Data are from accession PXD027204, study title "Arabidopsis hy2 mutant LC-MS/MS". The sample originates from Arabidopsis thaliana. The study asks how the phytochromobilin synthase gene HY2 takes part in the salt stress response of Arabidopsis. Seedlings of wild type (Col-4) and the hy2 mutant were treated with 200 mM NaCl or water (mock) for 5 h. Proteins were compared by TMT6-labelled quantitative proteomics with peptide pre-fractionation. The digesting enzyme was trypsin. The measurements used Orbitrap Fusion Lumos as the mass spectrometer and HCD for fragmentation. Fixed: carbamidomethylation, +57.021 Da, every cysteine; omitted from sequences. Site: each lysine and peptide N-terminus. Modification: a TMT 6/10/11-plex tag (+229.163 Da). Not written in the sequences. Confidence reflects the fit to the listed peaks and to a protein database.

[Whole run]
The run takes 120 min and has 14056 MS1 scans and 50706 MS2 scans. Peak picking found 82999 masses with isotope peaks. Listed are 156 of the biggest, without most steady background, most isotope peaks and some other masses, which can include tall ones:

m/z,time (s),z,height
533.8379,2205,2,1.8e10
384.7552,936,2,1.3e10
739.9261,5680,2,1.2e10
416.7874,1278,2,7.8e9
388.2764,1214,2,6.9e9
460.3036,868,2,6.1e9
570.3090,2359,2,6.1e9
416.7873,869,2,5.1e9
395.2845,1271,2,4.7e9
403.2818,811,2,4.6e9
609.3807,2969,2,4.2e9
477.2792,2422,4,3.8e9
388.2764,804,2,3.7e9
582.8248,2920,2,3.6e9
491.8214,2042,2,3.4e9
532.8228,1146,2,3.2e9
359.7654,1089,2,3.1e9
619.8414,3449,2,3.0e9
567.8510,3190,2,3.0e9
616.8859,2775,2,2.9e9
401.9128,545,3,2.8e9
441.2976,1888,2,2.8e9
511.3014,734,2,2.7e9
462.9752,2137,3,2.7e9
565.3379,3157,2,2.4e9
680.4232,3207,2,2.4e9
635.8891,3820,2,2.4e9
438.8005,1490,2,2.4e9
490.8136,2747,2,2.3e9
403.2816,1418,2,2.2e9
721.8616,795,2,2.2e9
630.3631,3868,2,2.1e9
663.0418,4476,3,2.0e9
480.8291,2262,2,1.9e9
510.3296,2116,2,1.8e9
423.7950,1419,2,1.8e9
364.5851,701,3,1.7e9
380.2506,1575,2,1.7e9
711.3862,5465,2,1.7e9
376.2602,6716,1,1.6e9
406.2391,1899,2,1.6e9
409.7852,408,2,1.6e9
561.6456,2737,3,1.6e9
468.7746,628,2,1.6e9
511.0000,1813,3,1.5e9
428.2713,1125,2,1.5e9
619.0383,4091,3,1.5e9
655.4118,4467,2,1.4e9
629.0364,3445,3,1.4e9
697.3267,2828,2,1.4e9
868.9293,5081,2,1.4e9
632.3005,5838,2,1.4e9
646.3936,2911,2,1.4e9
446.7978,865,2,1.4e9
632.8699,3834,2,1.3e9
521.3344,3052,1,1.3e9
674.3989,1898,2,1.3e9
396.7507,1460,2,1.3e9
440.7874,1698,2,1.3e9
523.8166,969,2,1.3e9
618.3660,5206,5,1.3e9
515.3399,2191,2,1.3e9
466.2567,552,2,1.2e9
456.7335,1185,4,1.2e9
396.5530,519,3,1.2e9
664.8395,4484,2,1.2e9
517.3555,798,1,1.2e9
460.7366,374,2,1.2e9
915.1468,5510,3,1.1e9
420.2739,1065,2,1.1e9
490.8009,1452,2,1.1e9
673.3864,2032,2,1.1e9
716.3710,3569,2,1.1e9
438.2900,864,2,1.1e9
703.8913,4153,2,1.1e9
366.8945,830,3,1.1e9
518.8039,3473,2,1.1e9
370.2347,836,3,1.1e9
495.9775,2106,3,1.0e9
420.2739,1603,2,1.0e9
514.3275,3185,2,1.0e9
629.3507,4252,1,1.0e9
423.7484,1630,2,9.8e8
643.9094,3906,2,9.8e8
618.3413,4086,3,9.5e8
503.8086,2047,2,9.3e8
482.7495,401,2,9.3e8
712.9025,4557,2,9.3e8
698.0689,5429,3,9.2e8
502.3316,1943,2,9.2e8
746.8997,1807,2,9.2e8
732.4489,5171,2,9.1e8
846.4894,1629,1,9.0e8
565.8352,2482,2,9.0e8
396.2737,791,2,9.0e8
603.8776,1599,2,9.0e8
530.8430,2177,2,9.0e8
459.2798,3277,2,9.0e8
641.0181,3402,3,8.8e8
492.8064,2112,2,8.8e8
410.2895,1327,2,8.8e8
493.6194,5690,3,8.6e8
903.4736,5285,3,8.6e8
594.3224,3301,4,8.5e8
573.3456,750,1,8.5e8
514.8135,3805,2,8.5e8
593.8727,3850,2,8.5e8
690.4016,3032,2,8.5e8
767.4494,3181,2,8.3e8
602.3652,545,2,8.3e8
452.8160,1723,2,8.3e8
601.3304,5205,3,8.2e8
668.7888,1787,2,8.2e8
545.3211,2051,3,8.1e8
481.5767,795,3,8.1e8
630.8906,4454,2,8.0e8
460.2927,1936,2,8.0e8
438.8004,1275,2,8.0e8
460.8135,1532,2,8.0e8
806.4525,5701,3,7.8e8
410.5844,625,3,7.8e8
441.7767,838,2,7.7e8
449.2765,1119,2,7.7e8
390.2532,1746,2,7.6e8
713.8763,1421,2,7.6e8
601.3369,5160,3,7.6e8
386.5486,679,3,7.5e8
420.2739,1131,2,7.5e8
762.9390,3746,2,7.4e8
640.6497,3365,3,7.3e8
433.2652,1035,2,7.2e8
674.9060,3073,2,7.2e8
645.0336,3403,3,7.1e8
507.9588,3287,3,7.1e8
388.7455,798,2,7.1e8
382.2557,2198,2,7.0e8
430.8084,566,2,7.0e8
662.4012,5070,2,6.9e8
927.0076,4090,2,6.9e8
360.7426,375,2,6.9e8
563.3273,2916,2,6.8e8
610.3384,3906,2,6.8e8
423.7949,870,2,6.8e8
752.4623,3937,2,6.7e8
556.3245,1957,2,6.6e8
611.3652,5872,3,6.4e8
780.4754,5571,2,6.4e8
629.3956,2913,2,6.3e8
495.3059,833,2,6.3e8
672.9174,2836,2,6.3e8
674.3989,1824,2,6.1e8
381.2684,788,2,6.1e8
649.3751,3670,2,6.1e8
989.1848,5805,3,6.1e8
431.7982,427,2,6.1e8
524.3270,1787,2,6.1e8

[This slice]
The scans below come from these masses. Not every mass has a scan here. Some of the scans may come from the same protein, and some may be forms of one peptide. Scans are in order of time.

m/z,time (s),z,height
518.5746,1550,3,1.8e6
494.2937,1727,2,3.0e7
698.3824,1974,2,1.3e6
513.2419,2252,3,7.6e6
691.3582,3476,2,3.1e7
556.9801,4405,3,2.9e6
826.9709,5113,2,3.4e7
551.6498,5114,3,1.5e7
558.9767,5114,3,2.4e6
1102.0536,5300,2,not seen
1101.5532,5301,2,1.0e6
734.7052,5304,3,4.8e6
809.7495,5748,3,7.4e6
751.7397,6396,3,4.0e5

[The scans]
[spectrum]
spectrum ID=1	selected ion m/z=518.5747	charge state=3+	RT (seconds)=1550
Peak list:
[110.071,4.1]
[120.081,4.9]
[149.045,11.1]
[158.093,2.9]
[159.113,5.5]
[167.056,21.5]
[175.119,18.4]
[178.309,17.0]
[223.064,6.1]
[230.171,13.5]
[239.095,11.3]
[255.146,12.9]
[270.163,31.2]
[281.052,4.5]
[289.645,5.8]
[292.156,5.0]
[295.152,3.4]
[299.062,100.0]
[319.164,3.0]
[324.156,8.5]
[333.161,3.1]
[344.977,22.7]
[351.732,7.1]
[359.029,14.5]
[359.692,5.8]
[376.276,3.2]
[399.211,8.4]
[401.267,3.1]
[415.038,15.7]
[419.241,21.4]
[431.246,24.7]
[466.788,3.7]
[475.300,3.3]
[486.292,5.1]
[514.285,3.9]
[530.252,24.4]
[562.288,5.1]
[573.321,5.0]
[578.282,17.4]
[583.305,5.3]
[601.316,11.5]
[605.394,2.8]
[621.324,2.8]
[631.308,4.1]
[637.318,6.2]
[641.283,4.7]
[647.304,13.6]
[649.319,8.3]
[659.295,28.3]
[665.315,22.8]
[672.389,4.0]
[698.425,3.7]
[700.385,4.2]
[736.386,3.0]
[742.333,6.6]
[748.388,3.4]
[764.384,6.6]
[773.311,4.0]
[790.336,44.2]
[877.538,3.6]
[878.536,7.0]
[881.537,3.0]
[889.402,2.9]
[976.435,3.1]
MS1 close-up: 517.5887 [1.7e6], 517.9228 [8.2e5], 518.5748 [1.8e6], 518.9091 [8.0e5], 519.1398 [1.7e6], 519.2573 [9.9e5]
Fragment ions:
790.336,y6+
659.295,y5+
431.246,b3+
530.252,y4+
665.315,b5+
175.119,y1+
578.282,b4+
647.304,b5-H2O+
230.171,intact tag
601.316,b5-CH4SO+
399.211,y3+
764.384,b6+
637.318,a5+
641.283,y5-H2O+
700.385,b6-CH4SO+
110.071,immonium H
773.311,y6-NH3+
514.285,b4-CH4SO+
295.152,y2-NH3+
976.435,y8+
736.386,a6+
889.402,y7+
158.093,y1-NH3+
Matches:
  GSGM[Oxidation]SVMEMSHR - very strong

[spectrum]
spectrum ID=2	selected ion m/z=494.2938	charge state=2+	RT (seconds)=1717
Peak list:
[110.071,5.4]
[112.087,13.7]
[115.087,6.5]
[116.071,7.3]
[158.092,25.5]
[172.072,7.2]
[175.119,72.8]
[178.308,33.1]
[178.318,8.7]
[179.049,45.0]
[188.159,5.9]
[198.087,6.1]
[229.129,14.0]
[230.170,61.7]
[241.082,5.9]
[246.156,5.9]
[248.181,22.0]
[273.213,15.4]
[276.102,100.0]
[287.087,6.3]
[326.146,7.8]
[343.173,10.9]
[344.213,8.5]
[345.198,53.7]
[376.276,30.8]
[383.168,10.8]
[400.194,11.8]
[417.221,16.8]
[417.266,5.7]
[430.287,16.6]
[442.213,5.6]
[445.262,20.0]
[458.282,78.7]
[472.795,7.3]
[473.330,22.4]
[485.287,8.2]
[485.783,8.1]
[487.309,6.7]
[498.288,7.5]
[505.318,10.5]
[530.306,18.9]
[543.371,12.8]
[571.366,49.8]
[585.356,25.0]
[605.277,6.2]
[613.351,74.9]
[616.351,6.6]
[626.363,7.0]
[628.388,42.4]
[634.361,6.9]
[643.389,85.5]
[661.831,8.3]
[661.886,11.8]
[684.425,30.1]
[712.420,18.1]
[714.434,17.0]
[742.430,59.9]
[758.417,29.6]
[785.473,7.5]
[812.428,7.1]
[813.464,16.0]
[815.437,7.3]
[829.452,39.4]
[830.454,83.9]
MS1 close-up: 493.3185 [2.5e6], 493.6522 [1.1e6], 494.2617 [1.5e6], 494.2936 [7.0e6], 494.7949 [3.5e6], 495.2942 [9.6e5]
Fragment ions:
643.389,y6+
458.282,b2+
175.119,y1+
230.170,intact tag
742.430,b5+
345.198,b1+
571.366,b3+
628.388,b4+
158.092,y1-NH3+
530.306,y5+
714.434,a5+
417.221,y4+
430.287,a2+
813.464,b6+
229.129,y2-NH3+
112.087,immonium R-NH3
543.371,a3+
400.194,y4-NH3+
343.173,y3-NH3+
485.287,precursor-H2O++
485.783,precursor-NH3++
785.473,a6+
172.072,internal GN
626.363,y6-NH3+
246.156,y2+
Matches:
  DLIGNAR - very strong

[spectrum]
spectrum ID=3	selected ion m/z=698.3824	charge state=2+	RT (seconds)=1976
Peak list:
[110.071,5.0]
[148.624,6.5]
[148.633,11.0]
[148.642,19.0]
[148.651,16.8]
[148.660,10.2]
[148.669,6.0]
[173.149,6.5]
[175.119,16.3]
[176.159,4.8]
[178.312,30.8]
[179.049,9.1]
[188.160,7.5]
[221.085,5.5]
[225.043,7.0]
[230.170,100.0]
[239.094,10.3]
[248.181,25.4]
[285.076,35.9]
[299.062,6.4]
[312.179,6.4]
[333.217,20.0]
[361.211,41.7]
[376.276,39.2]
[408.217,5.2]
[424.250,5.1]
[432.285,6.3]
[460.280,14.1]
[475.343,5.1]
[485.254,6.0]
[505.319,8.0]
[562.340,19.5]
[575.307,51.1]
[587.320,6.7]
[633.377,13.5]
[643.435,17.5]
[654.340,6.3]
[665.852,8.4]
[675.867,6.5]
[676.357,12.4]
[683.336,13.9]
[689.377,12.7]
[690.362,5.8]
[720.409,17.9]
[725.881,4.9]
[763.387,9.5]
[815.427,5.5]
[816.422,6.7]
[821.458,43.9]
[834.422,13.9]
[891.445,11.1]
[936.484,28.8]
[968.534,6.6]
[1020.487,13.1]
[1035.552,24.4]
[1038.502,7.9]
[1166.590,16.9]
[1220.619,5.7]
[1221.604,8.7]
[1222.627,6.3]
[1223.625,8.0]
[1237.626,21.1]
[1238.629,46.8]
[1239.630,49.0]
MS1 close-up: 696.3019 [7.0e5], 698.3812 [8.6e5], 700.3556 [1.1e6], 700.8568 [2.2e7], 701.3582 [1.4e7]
Fragment ions:
230.170,intact tag
575.307,b3+
821.458,y6+
361.211,b1+
376.276,y1+
936.484,y7+
1035.552,y8+
333.217,a1+
460.280,b2+
633.377,y4+
1020.487,b8+
689.377,precursor-H2O++
763.387,b5+
432.285,a2+
Matches:
  MVDSTGEAK - very weak
  VMDSTGEAK - very weak
Two adjacent residues could be the other way round.

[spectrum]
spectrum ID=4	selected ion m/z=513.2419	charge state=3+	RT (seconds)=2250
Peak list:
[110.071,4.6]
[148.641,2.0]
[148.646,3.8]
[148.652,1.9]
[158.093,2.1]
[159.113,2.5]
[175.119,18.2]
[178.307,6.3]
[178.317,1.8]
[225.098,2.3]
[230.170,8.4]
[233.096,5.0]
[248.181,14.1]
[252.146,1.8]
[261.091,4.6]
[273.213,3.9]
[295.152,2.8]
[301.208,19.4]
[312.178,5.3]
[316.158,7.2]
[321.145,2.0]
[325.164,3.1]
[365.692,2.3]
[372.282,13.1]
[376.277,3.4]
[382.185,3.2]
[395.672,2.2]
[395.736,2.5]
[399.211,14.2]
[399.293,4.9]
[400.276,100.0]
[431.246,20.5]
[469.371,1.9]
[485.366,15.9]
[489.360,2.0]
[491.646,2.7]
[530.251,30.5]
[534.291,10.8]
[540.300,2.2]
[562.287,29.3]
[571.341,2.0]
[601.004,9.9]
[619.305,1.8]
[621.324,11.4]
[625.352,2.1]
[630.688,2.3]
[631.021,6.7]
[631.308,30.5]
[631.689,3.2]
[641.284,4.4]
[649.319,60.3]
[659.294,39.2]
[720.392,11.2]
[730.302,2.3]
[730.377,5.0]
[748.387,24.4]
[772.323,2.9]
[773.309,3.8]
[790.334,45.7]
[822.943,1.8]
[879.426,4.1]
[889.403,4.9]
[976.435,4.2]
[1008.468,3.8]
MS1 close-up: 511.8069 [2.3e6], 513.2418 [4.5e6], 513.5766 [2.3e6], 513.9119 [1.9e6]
Against scan 1, this peptide measures about 16.00 Da lighter. Shared peaks include scan 1's b3+, y1+, y3+, y4+, y5+, y6+, y7+ and y8+. Shifted by that mass: that scan's b4+ to 562.287, b5+ to 649.319, b6+ to 748.387.
Fragment ions:
649.319,b5+
790.334,y6+
659.294,y5+
530.251,y4+
631.308,b5-H2O+
562.287,b4+
748.387,b6+
431.246,b3+
175.119,y1+
399.211,y3+
621.324,a5+
720.392,a6+
534.291,a4+
230.170,intact tag
312.178,y2+
233.096,internal ME-CO
730.377,b6-H2O+
889.403,y7+
261.091,internal ME
110.071,immonium H
641.284,y5-H2O+
976.435,y8+
879.426,b7+
773.309,y6-NH3+
1008.468,b8+
382.185,y3-NH3+
772.323,y6-H2O+
295.152,y2-NH3+
225.098,internal SH
395.672,y6++
158.093,y1-NH3+
321.145,y5-H2O++
Matches:
  GSGMSVMEMSHR - very strong

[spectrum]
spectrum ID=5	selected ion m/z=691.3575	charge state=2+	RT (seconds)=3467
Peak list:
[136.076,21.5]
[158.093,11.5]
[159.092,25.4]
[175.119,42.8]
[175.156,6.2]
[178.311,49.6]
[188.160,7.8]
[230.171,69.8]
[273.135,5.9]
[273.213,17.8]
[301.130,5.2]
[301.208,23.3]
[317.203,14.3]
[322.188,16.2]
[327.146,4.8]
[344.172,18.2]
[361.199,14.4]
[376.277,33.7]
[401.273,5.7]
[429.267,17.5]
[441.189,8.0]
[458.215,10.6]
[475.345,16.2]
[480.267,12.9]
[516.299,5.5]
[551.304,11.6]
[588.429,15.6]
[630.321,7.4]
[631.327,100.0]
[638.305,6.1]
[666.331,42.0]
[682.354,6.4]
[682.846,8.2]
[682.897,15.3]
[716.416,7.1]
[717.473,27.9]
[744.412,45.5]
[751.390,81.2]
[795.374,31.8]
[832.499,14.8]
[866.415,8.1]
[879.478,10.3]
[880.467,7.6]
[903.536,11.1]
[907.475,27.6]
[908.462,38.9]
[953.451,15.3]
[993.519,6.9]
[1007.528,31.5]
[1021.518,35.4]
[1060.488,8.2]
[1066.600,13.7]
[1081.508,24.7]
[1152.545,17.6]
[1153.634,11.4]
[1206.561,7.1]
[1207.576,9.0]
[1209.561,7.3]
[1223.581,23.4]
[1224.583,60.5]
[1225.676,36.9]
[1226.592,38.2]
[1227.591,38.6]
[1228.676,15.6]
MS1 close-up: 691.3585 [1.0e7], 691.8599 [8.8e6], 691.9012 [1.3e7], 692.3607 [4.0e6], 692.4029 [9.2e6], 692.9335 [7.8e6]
Fragment ions:
631.327,b4+
751.390,y5+
230.171,intact tag
744.412,b5+
175.119,y1+
1021.518,b7+
907.475,b6+
159.092,immonium W
1081.508,y8+
301.208,b1+
136.076,immonium Y
344.172,y2-NH3+
273.213,a1+
429.267,b2+
953.451,y7+
361.199,y2+
158.093,y1-NH3+
458.215,y3-NH3+
879.478,a6+
682.846,precursor-NH3++
866.415,y6+
716.416,a5+
993.519,a7+
682.354,precursor-H2O++
638.305,y4+
273.135,internal NW-CO
401.273,a2+
516.299,b3+
301.130,internal NW
Matches:
  AQSDLYNWR - very strong

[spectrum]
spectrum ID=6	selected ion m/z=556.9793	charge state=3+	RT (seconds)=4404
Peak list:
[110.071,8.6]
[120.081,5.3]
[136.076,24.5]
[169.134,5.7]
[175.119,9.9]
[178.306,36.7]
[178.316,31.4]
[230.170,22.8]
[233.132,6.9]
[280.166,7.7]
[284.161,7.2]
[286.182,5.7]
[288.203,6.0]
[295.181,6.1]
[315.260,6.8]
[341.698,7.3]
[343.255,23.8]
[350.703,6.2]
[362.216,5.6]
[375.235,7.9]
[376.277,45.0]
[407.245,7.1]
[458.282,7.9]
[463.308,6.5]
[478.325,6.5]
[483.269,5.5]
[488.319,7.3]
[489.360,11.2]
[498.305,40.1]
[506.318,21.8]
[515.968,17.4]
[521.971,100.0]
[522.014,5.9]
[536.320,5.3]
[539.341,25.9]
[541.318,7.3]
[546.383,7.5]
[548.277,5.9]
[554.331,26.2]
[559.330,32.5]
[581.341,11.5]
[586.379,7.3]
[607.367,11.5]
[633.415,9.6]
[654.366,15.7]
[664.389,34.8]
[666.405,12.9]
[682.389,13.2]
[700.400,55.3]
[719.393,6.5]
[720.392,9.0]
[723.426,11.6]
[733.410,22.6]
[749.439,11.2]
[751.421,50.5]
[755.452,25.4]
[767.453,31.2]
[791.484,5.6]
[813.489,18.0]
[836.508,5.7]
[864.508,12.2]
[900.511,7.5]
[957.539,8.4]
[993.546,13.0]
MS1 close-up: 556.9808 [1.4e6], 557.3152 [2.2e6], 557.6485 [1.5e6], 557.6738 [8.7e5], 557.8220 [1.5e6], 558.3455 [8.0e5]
Fragment ions:
376.277,y1+
559.330,b3+
767.453,y4+
539.341,y2+
755.452,b5+
136.076,immonium Y
230.170,intact tag
654.366,y3+
749.439,y4-H2O+
458.282,b2+
541.318,b3-H2O+
Matches:
  DITPVM[Oxidation]LDYK - strong
Likely co-fragmented peptide: LPPETLSASGLK, 3+, precursor 557.67. Ions: y2+ 489.360, y3+ 546.383, y4+ 633.415, b4+ 666.405, y6+ 791.484

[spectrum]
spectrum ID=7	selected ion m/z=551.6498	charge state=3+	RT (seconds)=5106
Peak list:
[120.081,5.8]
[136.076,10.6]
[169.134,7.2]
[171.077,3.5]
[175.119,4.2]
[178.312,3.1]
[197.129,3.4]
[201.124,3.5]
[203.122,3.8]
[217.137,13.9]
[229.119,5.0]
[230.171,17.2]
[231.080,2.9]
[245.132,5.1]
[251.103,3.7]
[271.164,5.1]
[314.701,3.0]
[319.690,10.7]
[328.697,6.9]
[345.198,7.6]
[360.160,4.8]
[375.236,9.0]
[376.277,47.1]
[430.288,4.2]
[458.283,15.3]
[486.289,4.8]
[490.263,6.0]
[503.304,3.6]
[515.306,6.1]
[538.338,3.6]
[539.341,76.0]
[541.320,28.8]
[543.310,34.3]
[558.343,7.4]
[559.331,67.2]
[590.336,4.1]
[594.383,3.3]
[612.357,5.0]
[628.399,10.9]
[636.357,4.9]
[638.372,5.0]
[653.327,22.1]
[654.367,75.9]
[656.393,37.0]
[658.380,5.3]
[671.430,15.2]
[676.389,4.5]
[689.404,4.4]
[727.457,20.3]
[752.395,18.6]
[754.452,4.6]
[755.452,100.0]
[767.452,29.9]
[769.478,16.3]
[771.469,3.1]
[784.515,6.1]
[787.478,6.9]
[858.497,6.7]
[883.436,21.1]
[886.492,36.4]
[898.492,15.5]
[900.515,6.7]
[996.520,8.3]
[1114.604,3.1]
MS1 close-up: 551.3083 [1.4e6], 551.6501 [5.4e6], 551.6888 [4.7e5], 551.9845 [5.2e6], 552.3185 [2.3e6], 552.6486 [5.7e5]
Relative to scan 6, this peptide measures about 15.99 Da lighter. Recurring here: scan 6's b2+, b3+, b5+, y1+, y2+, y3+ and y4+.
Fragment ions:
755.452,b5+
539.341,y2+
654.367,y3+
559.331,b3+
376.277,y1+
886.492,b6+
767.452,y4+
541.320,b3-H2O+
727.457,a5+
230.171,intact tag
898.492,y5+
458.283,b2+
217.137,internal ML-CO
136.076,immonium Y
345.198,b1+
169.134,internal PV-CO
858.497,a6+
245.132,internal ML
229.119,internal LD
638.372,b4-H2O+
636.357,y3-H2O+
360.160,internal MLD
430.288,a2+
201.124,internal LD-CO
197.129,internal PV
1114.604,b8+
Matches:
  DITPVMLDYK - very strong

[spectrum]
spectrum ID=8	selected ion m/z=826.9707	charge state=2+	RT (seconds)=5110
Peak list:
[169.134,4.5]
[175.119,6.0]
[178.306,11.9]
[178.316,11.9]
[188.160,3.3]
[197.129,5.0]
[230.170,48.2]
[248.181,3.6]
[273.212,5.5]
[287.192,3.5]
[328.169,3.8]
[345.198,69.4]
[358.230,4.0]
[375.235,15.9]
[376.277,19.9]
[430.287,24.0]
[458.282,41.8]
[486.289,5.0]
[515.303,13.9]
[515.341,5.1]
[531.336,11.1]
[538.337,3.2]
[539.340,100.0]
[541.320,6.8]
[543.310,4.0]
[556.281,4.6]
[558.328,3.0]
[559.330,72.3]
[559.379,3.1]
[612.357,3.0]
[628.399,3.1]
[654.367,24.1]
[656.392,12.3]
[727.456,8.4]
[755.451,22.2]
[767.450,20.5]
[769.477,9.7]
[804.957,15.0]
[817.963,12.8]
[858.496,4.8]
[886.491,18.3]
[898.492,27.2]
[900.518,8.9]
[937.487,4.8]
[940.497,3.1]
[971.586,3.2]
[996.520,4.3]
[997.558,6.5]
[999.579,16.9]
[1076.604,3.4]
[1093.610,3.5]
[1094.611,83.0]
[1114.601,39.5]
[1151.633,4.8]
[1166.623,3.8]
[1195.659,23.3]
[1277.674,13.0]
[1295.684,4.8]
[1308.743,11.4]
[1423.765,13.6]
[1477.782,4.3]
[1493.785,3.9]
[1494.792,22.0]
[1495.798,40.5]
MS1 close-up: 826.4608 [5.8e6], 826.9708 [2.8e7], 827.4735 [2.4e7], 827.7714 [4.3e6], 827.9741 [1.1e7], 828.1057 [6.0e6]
The same neutral mass as scan 7, in a different charge state and at about the same time. The peaks in common include scan 7's b5+, b6+, b8+, y1+, y2+, y3+, y4+ and y5+.
Fragment ions:
539.340,y2+
1094.611,y7+
559.330,b3+
345.198,b1+
230.170,intact tag
458.282,b2+
1114.601,b8+
898.492,y5+
654.367,y3+
430.287,a2+
1195.659,y8+
755.451,b5+
767.450,y4+
376.277,y1+
886.491,b6+
999.579,b7+
1277.674,b9+
817.963,precursor-H2O++
1308.743,y9+
531.336,a3+
727.456,a5+
541.320,b3-H2O+
997.558,y6+
197.129,internal PV
858.496,a6+
556.281,internal PVMLD
169.134,internal PV-CO
328.169,internal PVM
1076.604,y7-H2O+
971.586,a7+
Matches:
  DITPVMLDYK - very strong

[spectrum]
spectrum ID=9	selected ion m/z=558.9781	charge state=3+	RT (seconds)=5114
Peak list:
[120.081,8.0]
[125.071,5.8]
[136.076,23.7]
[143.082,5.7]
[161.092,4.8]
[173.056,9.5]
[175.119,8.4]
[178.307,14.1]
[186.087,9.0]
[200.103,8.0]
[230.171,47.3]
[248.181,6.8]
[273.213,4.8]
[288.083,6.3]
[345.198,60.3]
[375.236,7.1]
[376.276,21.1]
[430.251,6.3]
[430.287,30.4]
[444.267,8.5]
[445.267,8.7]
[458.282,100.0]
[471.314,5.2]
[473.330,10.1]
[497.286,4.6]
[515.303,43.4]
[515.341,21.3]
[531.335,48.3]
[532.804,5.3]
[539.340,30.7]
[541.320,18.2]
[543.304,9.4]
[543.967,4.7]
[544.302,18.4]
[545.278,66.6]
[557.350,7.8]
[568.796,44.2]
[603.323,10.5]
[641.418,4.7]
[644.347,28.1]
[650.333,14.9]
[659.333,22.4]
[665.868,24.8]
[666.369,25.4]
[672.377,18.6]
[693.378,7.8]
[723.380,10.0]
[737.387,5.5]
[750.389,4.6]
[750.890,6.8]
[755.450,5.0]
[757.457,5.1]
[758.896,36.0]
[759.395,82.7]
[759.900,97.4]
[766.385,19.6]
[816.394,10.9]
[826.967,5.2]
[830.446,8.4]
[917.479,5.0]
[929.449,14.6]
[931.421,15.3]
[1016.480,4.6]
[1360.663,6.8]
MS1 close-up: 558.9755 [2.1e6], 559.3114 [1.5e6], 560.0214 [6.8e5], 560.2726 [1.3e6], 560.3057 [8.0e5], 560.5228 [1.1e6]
Relative to scan 7, this peptide measures about 21.98 Da heavier. The peaks in common include scan 7's b1+, b2+, b5+, y1+ and y2+.
Fragment ions:
458.282,b2+
345.198,b1+
531.335,a3+
230.171,intact tag
539.340,y2+
430.287,a2+
666.369,y9++ isotope
665.868,y9++
136.076,immonium Y
376.276,y1+
541.320,b3-H2O+
755.450,b5+
Matches:
  DITPVMLDYK + a sodium ion in place of a proton (+21.982 Da) (site open) - strong

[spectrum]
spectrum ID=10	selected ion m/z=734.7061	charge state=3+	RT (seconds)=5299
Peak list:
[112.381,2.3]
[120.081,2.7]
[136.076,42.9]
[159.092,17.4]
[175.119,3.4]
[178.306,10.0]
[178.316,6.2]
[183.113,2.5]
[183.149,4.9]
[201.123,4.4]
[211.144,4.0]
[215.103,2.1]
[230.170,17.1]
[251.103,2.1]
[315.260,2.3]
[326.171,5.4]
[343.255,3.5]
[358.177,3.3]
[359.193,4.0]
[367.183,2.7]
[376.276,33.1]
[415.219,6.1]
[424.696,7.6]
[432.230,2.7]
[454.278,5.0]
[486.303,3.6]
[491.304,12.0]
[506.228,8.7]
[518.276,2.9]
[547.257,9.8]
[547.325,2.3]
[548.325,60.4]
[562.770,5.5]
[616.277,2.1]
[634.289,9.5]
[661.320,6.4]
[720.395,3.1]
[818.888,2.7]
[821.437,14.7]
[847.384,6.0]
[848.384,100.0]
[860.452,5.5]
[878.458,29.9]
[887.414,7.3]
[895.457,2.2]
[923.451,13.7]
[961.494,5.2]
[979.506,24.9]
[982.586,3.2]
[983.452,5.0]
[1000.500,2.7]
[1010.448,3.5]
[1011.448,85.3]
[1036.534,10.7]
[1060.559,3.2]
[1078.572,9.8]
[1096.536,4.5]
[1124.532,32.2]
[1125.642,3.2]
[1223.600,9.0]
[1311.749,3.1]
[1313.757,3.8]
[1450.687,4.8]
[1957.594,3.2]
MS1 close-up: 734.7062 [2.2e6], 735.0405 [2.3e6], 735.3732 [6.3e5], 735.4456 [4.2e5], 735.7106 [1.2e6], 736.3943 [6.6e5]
Fragment ions:
848.384,b6+
1011.448,b7+
548.325,y3+
136.076,immonium Y
376.276,y1+
1124.532,b8+
878.458,y6+
979.506,y7+
159.092,immonium W
230.170,intact tag
821.437,y5+
491.304,y2+
1078.572,y8+
547.257,b3+
634.289,b4+
1223.600,b9+
860.452,y6-H2O+
961.494,y7-H2O+
983.452,a7+
1450.687,b12-H2O+
1096.536,a8+
201.123,internal VT
359.193,y4-NH3++
1060.559,y8-H2O+
432.230,b2+
183.113,internal VT-H2O
616.277,b4-H2O+
215.103,internal VD
Matches:
  SDDSVDYIVTGSWGDK - very strong

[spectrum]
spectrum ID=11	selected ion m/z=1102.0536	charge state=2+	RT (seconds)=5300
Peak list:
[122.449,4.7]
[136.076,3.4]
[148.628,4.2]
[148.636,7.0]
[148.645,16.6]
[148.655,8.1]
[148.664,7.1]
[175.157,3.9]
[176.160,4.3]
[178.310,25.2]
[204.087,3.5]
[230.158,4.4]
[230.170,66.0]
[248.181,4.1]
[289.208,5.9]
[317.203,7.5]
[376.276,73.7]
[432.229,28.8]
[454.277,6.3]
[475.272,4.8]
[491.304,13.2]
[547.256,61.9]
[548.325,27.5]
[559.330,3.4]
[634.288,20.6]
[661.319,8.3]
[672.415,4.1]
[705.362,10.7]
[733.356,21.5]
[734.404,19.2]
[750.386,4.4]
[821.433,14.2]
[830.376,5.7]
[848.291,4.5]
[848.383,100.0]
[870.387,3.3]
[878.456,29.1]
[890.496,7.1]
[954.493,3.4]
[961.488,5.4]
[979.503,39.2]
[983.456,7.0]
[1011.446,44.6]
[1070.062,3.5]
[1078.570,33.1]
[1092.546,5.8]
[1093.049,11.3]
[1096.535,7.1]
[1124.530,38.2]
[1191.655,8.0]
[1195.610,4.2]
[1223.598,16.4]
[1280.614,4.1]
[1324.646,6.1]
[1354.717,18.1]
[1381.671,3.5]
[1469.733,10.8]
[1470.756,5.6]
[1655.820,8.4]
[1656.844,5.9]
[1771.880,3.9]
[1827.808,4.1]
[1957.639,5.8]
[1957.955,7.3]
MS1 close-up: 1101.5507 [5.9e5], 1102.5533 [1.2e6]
Fragment ions:
848.383,b6+
376.276,y1+
230.170,intact tag
547.256,b3+
1011.446,b7+
979.503,y7+
1124.530,b8+
1078.570,y8+
878.456,y6+
432.229,b2+
548.325,y3+
733.356,b5+
634.288,b4+
734.404,y4+
1354.717,y10+
1223.598,b9+
821.433,y5+
491.304,y2+
1093.049,precursor-H2O++ isotope
705.362,a5+
1191.655,y9+
317.203,b1+
1096.535,a8+
983.456,a7+
1324.646,b10+
289.208,a1+
1092.546,precursor-H2O++
830.376,b6-H2O+
961.488,y7-H2O+
1195.610,a9+
1381.671,b11+
136.076,immonium Y
Matches:
  SDDSVDYIVTGSWGDK isolated at M+1 - very strong

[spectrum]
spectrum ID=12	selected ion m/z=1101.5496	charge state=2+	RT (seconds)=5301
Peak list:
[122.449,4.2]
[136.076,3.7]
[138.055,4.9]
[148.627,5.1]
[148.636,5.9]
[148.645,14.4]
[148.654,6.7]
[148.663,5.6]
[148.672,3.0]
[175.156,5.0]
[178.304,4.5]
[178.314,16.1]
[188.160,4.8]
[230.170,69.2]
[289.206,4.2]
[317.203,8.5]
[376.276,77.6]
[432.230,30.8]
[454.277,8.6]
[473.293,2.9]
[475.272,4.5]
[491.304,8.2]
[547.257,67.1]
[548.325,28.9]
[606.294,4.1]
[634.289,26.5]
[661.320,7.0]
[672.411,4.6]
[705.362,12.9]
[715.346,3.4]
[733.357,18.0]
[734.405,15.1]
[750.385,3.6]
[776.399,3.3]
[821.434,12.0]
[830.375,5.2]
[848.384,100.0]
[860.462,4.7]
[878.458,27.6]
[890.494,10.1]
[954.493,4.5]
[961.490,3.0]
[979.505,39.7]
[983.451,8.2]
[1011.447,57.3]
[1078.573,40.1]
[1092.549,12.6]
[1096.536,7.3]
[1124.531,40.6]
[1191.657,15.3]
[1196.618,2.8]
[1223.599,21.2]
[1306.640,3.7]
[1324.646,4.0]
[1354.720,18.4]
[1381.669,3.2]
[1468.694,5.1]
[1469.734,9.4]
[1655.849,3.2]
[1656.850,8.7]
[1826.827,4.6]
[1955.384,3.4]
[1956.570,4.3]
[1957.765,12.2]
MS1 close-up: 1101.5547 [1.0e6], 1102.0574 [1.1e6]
The same neutral mass as scan 10, in a different charge state and at about the same time. Shared peaks include that scan's b9+, y1+, y2+, y3+, y5+, y6+, y7+ and y8+.
Fragment ions:
848.384,b6+
376.276,y1+
230.170,intact tag
547.257,b3+
1011.447,b7+
1124.531,b8+
1078.573,y8+
979.505,y7+
432.230,b2+
548.325,y3+
878.458,y6+
634.289,b4+
1223.599,b9+
1354.720,y10+
733.357,b5+
1191.657,y9+
734.405,y4+
705.362,a5+
1092.549,precursor-H2O++
821.434,y5+
317.203,b1+
983.451,a7+
491.304,y2+
1096.536,a8+
830.375,b6-H2O+
1468.694,b12+
1826.827,b15+
289.206,a1+
606.294,a4+
1324.646,b10+
1306.640,b10-H2O+
136.076,immonium Y
715.346,b5-H2O+
776.399,y12-NH3++
1655.849,y13+
1381.669,b11+
961.490,y7-H2O+
473.293,y2-H2O+
Matches:
  SDDSVDYIVTGSWGDK - very strong

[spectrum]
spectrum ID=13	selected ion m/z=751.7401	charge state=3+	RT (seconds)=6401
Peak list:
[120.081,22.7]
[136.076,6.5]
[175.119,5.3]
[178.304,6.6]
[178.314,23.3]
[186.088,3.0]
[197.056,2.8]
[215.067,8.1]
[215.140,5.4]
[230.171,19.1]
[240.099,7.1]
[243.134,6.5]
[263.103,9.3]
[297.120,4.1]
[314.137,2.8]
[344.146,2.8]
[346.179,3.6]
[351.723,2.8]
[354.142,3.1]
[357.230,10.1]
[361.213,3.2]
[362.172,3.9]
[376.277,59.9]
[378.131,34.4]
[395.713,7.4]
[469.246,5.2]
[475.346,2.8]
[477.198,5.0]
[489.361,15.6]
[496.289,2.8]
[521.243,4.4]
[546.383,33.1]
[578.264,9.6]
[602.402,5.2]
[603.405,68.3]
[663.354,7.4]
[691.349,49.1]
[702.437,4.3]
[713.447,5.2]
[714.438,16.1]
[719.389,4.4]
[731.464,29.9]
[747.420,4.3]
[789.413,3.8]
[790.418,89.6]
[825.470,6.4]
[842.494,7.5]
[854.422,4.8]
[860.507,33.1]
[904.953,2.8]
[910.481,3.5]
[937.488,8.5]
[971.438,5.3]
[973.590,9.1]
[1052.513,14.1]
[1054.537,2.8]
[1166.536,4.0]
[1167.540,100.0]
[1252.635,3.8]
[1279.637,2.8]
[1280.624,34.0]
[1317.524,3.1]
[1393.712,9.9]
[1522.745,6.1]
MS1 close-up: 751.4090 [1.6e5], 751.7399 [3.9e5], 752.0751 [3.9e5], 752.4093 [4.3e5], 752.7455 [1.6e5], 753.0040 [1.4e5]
Fragment ions:
1167.540,b8+
790.418,b5+
603.405,y4+
376.277,y1+
691.349,b4+
378.131,internal FDD
1280.624,b9+
546.383,y3+
860.507,y6+
731.464,y5+
120.081,immonium F
230.171,intact tag
714.438,y5-NH3+
489.361,y2+
1052.513,b7+
1393.712,b10+
578.264,b3+
263.103,internal FD
973.590,y7+
937.488,b6+
842.494,y6-H2O+
663.354,a4+
243.134,internal LE
1522.745,b11+
215.140,internal LE-CO
477.198,internal VFDD
521.243,b2+
362.172,internal VFD
1252.635,a9+
361.213,b1+
186.088,internal QG
344.146,internal DDL
Matches:
  MCGLVFDDLLEQGGLK - very strong

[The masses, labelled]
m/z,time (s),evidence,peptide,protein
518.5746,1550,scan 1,GSGM[Oxidation]SVMEMSHR,PSAT2 (or a close relative)
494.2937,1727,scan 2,DLIGNAR,PSAT2
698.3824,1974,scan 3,MVDSTGEAK (only a guess),-
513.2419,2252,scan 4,GSGMSVMEMSHR,PSAT2 (or a close relative)
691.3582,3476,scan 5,AQSDLYNWR,PSAT2
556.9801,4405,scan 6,DITPVM[Oxidation]LDYK,PSAT2 (or a close relative)
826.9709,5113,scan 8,DITPVMLDYK,PSAT2 (or a close relative)
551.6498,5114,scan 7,DITPVMLDYK,PSAT2 (or a close relative)
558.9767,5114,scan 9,"DITPVMLDYK, carrying a sodium ion in place of a proton (+21.982 Da) at an undetermined site",PSAT2 (or a close relative)
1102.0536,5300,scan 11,SDDSVDYIVTGSWGDK isolated at M+1,PSAT2
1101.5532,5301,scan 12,SDDSVDYIVTGSWGDK,PSAT2
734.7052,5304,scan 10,SDDSVDYIVTGSWGDK,PSAT2
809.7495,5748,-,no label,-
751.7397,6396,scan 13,MCGLVFDDLLEQGGLK,PSAT2

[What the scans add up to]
- Scans 1, 2, 4, 5, 6, 7, 8, 9, 10, 11, 12 and 13: 6 peptides of Phosphoserine aminotransferase 2, chloroplastic (PSAT2, Q9SHP0). These scans cover residues 81-101, 149-164, 272-288 and 307-322 of its 422 residues. 2 of the peptides could also come from a close relative.